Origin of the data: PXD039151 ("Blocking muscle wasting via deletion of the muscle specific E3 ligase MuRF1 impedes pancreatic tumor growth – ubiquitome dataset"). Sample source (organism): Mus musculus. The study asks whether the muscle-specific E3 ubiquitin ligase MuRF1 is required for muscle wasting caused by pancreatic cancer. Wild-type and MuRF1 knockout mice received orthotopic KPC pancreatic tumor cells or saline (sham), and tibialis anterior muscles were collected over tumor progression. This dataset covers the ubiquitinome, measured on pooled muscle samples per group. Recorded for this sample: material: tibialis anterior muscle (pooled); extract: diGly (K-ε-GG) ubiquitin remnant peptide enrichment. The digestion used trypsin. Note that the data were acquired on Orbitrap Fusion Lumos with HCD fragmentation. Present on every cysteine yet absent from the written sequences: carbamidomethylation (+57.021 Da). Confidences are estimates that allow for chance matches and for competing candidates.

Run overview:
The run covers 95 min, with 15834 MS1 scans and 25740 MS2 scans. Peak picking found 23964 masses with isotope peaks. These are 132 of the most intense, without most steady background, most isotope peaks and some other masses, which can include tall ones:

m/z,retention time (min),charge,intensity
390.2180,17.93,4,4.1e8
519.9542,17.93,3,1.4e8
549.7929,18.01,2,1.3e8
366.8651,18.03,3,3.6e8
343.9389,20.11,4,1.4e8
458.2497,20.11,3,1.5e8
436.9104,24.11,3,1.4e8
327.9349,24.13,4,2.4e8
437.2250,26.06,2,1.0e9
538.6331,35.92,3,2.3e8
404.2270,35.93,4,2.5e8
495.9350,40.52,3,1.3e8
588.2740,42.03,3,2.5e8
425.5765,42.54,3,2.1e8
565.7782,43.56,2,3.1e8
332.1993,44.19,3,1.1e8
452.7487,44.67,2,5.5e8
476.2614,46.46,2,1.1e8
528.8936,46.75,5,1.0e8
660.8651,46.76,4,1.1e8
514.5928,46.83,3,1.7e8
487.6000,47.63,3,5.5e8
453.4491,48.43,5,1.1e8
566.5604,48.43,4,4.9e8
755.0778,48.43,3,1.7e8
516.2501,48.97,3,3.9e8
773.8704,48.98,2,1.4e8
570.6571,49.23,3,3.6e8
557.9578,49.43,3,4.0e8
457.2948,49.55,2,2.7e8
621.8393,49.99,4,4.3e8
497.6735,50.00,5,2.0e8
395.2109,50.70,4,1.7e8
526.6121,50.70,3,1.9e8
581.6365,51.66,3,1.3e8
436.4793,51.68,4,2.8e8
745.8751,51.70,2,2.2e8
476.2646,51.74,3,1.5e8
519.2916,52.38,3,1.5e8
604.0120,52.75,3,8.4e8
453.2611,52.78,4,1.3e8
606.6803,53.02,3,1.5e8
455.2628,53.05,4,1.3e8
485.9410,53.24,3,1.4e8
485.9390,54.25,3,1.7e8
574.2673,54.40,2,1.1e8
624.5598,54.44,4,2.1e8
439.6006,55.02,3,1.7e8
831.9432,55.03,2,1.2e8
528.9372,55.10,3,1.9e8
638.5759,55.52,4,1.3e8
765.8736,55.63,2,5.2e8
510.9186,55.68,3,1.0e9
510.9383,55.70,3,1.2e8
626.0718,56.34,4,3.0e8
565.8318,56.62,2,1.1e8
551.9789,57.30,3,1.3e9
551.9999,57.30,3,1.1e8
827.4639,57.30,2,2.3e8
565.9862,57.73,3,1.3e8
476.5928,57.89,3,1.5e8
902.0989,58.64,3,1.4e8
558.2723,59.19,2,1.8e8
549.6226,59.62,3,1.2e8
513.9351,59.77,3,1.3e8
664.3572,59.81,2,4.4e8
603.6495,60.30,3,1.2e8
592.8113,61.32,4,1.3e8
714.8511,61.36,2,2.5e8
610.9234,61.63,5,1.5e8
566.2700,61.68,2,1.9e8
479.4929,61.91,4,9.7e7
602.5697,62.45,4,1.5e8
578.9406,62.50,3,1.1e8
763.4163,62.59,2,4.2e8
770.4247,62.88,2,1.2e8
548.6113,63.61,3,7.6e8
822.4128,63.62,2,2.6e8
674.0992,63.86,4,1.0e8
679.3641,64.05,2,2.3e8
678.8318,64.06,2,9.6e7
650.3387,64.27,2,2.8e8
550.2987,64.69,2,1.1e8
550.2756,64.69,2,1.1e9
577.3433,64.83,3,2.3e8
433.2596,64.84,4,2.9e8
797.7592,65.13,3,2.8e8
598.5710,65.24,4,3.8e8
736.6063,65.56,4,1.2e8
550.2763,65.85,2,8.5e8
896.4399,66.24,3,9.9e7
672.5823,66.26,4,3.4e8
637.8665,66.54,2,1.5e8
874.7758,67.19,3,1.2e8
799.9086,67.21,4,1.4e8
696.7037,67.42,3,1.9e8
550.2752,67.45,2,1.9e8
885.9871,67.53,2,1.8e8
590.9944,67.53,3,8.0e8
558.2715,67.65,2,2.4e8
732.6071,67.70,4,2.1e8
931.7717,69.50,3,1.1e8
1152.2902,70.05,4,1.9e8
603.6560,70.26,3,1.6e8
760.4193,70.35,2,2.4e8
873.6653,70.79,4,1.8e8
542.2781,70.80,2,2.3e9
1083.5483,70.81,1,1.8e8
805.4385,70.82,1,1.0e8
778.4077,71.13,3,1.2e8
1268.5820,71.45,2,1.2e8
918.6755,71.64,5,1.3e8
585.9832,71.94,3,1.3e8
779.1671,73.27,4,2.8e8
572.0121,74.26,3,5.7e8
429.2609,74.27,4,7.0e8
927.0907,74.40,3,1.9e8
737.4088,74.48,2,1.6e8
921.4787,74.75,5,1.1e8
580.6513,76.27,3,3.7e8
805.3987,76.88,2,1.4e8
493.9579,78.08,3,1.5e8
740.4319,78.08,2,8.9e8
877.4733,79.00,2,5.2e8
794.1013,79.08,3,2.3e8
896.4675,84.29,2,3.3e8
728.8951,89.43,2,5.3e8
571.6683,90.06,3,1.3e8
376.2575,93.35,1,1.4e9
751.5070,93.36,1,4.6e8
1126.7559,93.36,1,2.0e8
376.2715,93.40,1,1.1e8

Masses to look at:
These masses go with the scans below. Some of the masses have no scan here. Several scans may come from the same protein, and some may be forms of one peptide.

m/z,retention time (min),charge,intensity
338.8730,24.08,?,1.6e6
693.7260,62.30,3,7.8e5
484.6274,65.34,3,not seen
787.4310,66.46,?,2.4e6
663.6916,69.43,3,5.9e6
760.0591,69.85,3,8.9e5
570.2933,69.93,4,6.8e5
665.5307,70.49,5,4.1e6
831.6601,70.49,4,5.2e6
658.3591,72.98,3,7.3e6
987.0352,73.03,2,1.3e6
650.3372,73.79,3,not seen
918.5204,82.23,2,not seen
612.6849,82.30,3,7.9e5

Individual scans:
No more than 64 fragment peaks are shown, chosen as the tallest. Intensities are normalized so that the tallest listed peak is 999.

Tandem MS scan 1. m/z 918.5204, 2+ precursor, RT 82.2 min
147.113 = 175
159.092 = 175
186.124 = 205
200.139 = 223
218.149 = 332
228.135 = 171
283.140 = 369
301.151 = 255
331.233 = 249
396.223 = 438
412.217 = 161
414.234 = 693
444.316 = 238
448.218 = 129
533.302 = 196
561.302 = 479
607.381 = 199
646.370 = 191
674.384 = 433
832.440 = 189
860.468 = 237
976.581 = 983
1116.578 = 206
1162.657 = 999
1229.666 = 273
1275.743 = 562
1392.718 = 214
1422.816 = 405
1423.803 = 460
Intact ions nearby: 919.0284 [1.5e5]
Peak identities:
147.113,y1
159.092,immonium W
186.124,int(GK)
200.139,y2-H2O
218.149,y2
283.140,b3-H2O
301.151,b3
331.233,y3
396.223,b4-H2O
414.234,b4
444.316,y4
561.302,b5
607.381,y5
674.384,b6
860.468,b7
976.581,y9
1116.578,b10
1162.657,y10
1229.666,b11
1275.743,y11
1392.718,b12
1422.816,y12
Best hit: DGKLFLWGQALYIIAK - almost certain

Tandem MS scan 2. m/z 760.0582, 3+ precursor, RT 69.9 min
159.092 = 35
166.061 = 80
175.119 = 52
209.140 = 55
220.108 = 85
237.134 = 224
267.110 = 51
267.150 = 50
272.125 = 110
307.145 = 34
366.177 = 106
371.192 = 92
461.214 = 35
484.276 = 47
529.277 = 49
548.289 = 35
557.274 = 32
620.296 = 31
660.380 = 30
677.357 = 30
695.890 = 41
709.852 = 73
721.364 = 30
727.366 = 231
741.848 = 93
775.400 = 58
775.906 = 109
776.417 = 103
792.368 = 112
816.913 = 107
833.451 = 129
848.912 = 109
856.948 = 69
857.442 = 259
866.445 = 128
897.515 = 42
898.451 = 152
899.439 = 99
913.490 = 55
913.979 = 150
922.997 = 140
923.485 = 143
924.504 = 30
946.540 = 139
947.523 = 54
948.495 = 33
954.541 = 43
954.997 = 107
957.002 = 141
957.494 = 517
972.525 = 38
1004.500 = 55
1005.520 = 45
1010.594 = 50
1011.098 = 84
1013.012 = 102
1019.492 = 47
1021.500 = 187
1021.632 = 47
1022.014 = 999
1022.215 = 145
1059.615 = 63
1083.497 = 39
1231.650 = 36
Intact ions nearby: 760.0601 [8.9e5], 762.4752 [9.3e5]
Peak identities:
159.092,immonium W
175.119,y1
209.140,a2
237.134,b2
366.177,b3
548.289,b5-H2O
775.400,y14^2
775.906,y14^2 M+1
856.948,y15^2
857.442,b16^2
913.490,y16^2
948.495,y17-NH3^2
957.002,y17^2
1013.012,y18-NH3^2
1021.500,y18^2
Best hit: VHESLYCAAGAWALALAYRR - highly likely

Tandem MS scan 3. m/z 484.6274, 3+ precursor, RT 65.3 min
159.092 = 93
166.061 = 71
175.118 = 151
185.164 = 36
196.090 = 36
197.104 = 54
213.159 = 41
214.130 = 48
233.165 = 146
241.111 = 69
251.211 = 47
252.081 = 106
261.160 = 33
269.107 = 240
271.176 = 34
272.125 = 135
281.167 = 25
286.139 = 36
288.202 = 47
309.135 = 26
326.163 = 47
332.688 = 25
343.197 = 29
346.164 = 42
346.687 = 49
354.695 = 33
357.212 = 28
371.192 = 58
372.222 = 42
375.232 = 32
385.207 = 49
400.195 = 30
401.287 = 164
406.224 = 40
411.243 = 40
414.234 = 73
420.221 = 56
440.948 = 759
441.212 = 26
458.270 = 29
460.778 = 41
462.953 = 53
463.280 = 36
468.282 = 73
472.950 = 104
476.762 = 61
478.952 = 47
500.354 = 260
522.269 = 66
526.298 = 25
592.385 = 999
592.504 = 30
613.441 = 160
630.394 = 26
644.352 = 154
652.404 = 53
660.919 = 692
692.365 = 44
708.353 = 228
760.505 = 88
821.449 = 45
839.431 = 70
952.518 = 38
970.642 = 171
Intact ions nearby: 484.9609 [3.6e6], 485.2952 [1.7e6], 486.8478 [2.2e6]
Peak identities:
175.118,y1
185.164,int(LV-CO)
213.159,int(LV)
214.130,int(GR)
233.165,int(LF-CO)
241.111,a2
261.160,int(LF)
269.107,b2
271.176,y2-NH3
288.202,y2
346.687,b6^2
401.287,y3
420.221,b7^2
440.948,y11^3
476.762,b8^2
478.952,precursor-NH3^3
500.354,y4
526.298,b9^2
592.385,y10^2
613.441,y5
652.404,y11-NH3^2
660.919,y11^2
692.365,b6
760.505,y6
839.431,b7
952.518,b8
970.642,y8
Best hit: MHGRPLFLVLIR - almost certain

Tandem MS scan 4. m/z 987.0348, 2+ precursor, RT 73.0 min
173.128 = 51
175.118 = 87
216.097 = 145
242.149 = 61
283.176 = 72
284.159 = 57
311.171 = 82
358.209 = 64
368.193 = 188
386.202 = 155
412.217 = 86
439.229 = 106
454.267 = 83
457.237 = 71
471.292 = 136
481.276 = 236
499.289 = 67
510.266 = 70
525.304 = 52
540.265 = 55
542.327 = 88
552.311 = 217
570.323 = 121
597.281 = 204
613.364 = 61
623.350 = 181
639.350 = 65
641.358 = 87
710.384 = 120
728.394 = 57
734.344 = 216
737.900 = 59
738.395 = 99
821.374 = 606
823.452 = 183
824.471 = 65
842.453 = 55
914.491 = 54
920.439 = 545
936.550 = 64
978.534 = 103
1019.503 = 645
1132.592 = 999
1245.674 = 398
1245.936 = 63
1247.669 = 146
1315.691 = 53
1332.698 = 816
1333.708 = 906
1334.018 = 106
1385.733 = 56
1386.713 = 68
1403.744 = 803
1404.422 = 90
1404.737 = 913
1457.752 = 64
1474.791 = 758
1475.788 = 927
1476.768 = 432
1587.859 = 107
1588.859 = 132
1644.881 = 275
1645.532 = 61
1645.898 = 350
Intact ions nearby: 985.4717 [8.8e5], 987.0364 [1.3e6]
Peak identities:
175.118,y1
216.097,b3
242.149,int(GLA)
311.171,b4-H2O
358.209,a5
368.193,b5-H2O
386.202,b5
471.292,a6
481.276,b6-H2O
499.289,b6
540.265,y4
542.327,a7
552.311,b7-H2O
570.323,b7
597.281,y5
613.364,a8
623.350,y11^2
641.358,b8
710.384,b9-H2O
728.394,b9
734.344,y6
737.900,y14^2
738.395,y14^2 M+1
821.374,y7
823.452,b10-H2O
920.439,y8
936.550,b11-H2O
978.534,precursor-NH3^2
1019.503,y9
1132.592,y10
1245.674,y11
1315.691,y12-NH3
1332.698,y12
1333.708,y12 M+1
1385.733,y13-H2O
1386.713,y13-NH3
1403.744,y13
1404.737,y13 M+1
1457.752,y14-NH3
1474.791,y14
1475.788,y14 M+1
1587.859,y15
1588.859,y15 M+1
1644.881,y16
1645.898,y16 M+1
Best hit: GGTLGLAASILVVSHGAYMR - almost certain

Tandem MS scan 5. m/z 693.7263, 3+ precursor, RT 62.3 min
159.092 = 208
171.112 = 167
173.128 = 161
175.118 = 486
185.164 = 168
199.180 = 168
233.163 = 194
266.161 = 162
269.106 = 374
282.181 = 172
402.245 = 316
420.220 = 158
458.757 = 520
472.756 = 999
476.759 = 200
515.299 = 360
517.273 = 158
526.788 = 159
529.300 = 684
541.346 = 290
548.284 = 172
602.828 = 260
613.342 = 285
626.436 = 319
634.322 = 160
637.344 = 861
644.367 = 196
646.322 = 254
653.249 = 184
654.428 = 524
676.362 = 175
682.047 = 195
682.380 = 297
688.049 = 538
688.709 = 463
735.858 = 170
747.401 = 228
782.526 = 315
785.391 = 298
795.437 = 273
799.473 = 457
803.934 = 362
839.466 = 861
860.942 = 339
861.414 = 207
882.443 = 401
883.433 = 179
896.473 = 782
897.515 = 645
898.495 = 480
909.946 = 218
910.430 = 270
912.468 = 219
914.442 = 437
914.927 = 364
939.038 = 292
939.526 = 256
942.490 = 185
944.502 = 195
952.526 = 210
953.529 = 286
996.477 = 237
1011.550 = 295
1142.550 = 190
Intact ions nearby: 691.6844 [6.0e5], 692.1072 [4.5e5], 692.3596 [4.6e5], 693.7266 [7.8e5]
Compared with scan 3, the neutral mass is about 627.30 Da heavier. Shared peaks include that scan's b2, b7^2, b8, b8^2 and y1.
Peak identities:
175.118,y1
269.106,b2
402.245,y3
420.220,b7^2
476.759,b8^2
517.273,y4
646.322,y5
688.049,precursor-NH3^3
785.391,y6-NH3
799.473,y13^2
839.466,b14^2
896.473,b15^2
897.515,y15-NH3^2
944.502,b16-NH3^2
952.526,b8
1011.550,y8-NH3
Best hit: MHGRPLFLVLIREDNIR - almost certain

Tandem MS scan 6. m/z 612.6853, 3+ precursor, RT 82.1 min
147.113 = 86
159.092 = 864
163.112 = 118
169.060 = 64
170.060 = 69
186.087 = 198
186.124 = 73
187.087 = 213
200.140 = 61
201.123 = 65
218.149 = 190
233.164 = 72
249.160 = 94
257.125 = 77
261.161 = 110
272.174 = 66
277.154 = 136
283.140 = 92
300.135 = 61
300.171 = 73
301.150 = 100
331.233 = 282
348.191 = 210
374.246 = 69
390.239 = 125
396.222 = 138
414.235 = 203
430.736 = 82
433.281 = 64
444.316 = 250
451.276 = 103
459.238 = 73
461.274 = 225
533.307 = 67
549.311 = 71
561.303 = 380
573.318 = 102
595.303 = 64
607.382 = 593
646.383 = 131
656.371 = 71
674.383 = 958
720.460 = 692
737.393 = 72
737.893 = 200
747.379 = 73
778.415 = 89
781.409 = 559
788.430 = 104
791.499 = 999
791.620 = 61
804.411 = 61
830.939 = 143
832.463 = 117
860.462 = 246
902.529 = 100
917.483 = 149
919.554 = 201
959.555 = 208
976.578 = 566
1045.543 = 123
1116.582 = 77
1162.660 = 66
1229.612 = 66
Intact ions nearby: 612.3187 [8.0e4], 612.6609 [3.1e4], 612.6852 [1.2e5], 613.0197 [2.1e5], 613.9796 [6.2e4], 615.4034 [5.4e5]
The same neutral mass as scan 1, at another charge and at about the same time. The peaks in common include that scan's b10, y1, y2, y3, y4, y5, y9 and y10.
Peak identities:
147.113,y1
159.092,immonium W
186.087,int(GQ)
186.124,int(GK)
200.140,y2-H2O
201.123,y2-NH3
218.149,y2
233.164,int(LF-CO)
249.160,int(LY-CO)
257.125,int(GQA)
261.161,int(LF)
272.174,int(LW-CO)
277.154,int(LY)
283.140,b3-H2O
300.171,int(LW)
301.150,b3
331.233,y3
348.191,int(ALY)
390.239,int(LYI)
396.222,b4-H2O
414.235,b4
430.736,b7^2
444.316,y4
461.274,int(ALYI)
533.307,a5
561.303,b5
573.318,y10-NH3^2
607.382,y5
656.371,b6-H2O
674.383,b6
720.460,y6
791.499,y7
860.462,b7
902.529,y8-NH3
917.483,b8
919.554,y8
959.555,y9-NH3
976.578,y9
1045.543,b9
1116.582,b10
1162.660,y10
Best hit: DGKLFLWGQALYIIAK - almost certain

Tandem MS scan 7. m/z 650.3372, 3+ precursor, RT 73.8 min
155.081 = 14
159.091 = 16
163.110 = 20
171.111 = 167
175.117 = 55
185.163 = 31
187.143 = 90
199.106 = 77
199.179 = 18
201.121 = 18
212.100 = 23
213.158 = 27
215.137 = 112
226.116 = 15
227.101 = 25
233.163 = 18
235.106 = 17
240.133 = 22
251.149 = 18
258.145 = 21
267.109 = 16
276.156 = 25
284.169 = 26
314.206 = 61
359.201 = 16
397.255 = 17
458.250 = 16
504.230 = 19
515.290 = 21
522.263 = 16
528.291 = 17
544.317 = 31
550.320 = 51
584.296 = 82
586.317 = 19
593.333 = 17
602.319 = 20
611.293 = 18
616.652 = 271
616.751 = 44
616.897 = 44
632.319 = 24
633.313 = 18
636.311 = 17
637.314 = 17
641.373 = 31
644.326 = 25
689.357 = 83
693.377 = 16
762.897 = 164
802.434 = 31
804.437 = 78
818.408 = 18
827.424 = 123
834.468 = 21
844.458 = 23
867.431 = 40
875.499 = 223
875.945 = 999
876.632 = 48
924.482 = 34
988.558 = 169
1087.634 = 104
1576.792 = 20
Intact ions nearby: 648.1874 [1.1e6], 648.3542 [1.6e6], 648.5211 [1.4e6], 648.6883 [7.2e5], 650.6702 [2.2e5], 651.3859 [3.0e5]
Peak identities:
159.091,immonium W
171.111,a2
175.117,y1
199.106,b2
227.101,int(PE)
550.320,y8^2
584.296,y13^3
616.652,y14^3
637.314,b10-H2O^2
641.373,y5-NH3
644.326,precursor-H2O^3
689.357,y10^2
762.897,y11^2
818.408,y12-H2O^2
827.424,y12^2
844.458,y6
867.431,y13-NH3^2
875.945,y13^2
924.482,y14^2
Best hit: TPPEFYDRVWQILER - almost certain

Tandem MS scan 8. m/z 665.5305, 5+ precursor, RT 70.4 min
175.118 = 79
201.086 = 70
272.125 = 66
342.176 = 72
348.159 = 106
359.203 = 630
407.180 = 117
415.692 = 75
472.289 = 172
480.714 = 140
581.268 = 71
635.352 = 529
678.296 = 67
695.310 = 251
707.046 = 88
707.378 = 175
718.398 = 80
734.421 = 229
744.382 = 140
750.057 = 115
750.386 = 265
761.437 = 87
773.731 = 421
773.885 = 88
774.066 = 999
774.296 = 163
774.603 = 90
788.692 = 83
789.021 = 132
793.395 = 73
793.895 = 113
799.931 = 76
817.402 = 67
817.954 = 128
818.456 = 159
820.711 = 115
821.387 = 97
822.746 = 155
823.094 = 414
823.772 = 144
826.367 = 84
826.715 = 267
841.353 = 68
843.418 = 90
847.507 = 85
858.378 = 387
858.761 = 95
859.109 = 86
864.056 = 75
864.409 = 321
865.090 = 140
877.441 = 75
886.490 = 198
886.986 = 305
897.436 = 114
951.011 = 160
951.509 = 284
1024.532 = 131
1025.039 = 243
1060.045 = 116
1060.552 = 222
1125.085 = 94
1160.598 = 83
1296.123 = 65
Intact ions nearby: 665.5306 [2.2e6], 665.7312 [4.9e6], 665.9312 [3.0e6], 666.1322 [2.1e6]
Peak identities:
175.118,y1
201.086,int(AE)
272.125,int(AEA)
342.176,y3-NH3
348.159,b6^2
359.203,y3
472.289,y4
581.268,b5
635.352,y5
678.296,b6-NH3
695.310,b6
707.046,y18^3
707.378,y18^3 M+1
734.421,y6
750.057,y19^3
750.386,y19^3 M+1
773.731,y20^3
774.066,y20^3 M+1
788.692,b20^3
789.021,b20^3 M+1
817.954,y14^2
818.456,y14^2 M+1
822.746,y21^3
826.367,b21^3
841.353,b7-NH3
847.507,y7
858.378,b7
886.490,y15^2
886.986,y15^2 M+1
951.011,y16^2
951.509,y16^2 M+1
1024.532,y17^2
1025.039,y17^2 M+1
1060.045,y18^2
1060.552,y18^2 M+1
Best hit: LDHNTNYFAEAFEHNGRPYSLLVYIPSR - almost certain

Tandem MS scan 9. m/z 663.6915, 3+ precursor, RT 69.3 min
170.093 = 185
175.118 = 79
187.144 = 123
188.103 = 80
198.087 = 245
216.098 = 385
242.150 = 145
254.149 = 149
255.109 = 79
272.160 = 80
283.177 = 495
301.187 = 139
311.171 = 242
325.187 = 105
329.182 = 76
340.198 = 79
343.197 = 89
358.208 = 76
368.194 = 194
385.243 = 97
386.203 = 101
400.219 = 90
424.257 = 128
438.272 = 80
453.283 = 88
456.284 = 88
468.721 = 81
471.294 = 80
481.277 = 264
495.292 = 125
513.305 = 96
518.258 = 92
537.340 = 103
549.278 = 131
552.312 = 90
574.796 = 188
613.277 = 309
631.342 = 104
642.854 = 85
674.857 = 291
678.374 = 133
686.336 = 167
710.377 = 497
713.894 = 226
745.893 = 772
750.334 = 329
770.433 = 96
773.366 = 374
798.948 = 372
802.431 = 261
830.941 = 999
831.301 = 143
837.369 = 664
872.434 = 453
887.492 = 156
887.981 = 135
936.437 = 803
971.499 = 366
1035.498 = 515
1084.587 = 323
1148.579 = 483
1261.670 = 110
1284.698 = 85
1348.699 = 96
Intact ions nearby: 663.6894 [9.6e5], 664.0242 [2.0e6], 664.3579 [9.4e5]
Compared with scan 4, the neutral mass is about 16.00 Da heavier. The peaks in common include scan 4's b3, b5 and y1. Moved by the same mass: that scan's y5 to 613.277, y6 to 750.334, y7 to 837.369, y8 to 936.437, y9 to 1035.498.
Peak identities:
175.118,y1
188.103,a3
198.087,b3-H2O
216.098,b3
242.150,int(GLA)
254.149,int(GTL-H2O)
272.160,int(GTL)
301.187,a4
311.171,b4-H2O
329.182,b4
343.197,int(LAAS)
358.208,a5
368.194,b5-H2O
385.243,int(TLGL)
386.203,b5
468.721,y8^2
481.277,b6-H2O
518.258,y9^2
549.278,y5-CH4SO
552.312,b7-H2O
574.796,y10^2
613.277,y5
631.342,y11^2
642.854,y12-CH4SO^2
674.857,y12^2
678.374,y13-CH4SO^2
686.336,y6-CH4SO
710.377,y13^2
713.894,y14-CH4SO^2
745.893,y14^2
750.334,y6
770.433,y15-CH4SO^2
773.366,y7-CH4SO
798.948,y16-CH4SO^2
802.431,y15^2
830.941,y16^2
837.369,y7
872.434,y8-CH4SO
887.492,y17^2
936.437,y8
971.499,y9-CH4SO
1035.498,y9
1084.587,y10-CH4SO
1148.579,y10
1261.670,y11
1284.698,y12-CH4SO
1348.699,y12
Best hit: GGTLGLAASILVVSHGAYM(+15.99)R - almost certain

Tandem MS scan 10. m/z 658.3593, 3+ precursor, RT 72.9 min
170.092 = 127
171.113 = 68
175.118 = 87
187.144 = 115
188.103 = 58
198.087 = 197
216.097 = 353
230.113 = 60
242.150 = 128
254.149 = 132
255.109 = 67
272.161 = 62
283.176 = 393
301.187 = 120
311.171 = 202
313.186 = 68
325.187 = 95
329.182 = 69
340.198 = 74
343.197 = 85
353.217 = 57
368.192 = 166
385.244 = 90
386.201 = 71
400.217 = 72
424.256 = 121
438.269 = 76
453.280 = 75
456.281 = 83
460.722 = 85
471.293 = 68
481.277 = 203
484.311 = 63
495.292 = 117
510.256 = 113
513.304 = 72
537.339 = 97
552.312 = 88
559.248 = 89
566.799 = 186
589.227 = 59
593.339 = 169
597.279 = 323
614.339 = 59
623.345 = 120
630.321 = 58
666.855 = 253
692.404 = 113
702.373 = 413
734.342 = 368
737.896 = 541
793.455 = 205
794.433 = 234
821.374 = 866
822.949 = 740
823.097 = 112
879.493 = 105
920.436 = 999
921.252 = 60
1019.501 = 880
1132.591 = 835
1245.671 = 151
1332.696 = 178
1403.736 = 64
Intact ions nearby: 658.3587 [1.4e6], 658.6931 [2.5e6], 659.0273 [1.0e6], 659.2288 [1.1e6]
Same neutral mass as scan 4, in a different charge state and at about the same time. Shared peaks include scan 4's y8, y9, y10, y11, y11^2, y12, y13 and y14^2.
Peak identities:
171.113,int(LG)
175.118,y1
188.103,a3
198.087,b3-H2O
216.097,b3
230.113,int(AAS)
242.150,int(GLA)
254.149,int(GTL-H2O)
272.161,int(GTL)
301.187,a4
311.171,b4-H2O
313.186,int(GLAA)
329.182,b4
343.197,int(LAAS)
368.192,b5-H2O
385.244,int(TLGL)
386.201,b5
460.722,y8^2
481.277,b6-H2O
510.256,y9^2
552.312,b7-H2O
566.799,y10^2
597.279,y5
614.339,y11-H2O^2
623.345,y11^2
666.855,y12^2
702.373,y13^2
734.342,y6
737.896,y14^2
794.433,y15^2
821.374,y7
822.949,y16^2
879.493,y17^2
920.436,y8
1019.501,y9
1132.591,y10
1245.671,y11
1332.696,y12
1403.736,y13
Best hit: GGTLGLAASILVVSHGAYMR - almost certain

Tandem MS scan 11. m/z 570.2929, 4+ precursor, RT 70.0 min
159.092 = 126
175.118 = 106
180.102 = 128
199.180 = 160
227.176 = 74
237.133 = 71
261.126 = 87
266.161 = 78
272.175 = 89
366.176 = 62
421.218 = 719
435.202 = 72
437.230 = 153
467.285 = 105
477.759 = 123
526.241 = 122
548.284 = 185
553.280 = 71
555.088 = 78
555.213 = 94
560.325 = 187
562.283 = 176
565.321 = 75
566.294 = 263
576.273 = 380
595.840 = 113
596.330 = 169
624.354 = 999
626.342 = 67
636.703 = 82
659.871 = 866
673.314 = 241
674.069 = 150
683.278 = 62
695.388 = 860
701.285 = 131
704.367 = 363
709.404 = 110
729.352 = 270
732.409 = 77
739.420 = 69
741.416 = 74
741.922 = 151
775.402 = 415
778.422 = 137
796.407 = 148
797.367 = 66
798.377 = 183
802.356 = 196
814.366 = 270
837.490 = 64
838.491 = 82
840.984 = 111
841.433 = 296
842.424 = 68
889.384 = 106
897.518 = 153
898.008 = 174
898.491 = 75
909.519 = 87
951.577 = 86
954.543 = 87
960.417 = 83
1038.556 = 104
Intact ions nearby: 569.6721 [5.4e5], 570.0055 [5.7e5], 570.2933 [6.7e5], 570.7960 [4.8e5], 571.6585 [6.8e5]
The same neutral mass as scan 2, at another charge and at about the same time. Recurring here: scan 2's b2, b3, y1 and y14^2.
Peak identities:
159.092,immonium W
175.118,y1
237.133,b2
366.176,b3
435.202,b4-H2O
467.285,y8^2
548.284,b5-H2O
560.325,y9^2
565.321,y4
566.294,b5
595.840,y10^2
624.354,y11^2
659.871,y12^2
695.388,y13^2
729.352,b6
732.409,y6-NH3
775.402,y14^2
889.384,b7
960.417,b8
Best hit: VHESLYCAAGAWALALAYRR - almost certain
Another precursor seems to contribute: RIYYLSLEFYMGR, 3+, precursor 570.96. Ions: y4 526.241, y5 673.314, b5 709.404, y6 802.356, b7 909.519, b8 1038.556

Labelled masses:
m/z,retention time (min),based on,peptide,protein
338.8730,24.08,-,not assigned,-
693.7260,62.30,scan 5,MHGRPLFLVLIREDNIR,Phkb
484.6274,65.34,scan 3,MHGRPLFLVLIR,Phkb
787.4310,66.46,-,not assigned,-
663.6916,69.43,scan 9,GGTLGLAASILVVSHGAYM(+15.99)R,Tigar
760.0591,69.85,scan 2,VHESLYCAAGAWALALAYRR,Phkb
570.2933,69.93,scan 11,VHESLYCAAGAWALALAYRR,Phkb
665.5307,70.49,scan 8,LDHNTNYFAEAFEHNGRPYSLLVYIPSR,Gbe1
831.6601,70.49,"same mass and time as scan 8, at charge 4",LDHNTNYFAEAFEHNGRPYSLLVYIPSR,Gbe1
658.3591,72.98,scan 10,GGTLGLAASILVVSHGAYMR,Tigar
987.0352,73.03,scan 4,GGTLGLAASILVVSHGAYMR,Tigar
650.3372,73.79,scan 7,TPPEFYDRVWQILER,Phkb
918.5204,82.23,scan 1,DGKLFLWGQALYIIAK,Phkb
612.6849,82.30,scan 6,DGKLFLWGQALYIIAK,Phkb

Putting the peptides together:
- Scans 1, 2, 3, 5, 6, 7 and 11: 5 peptides of Phosphorylase b kinase regulatory subunit beta (Phkb, Q7TSH2). These scans cover residues 76-95, 429-444, 603-619 and 929-943 of its 1085 residues.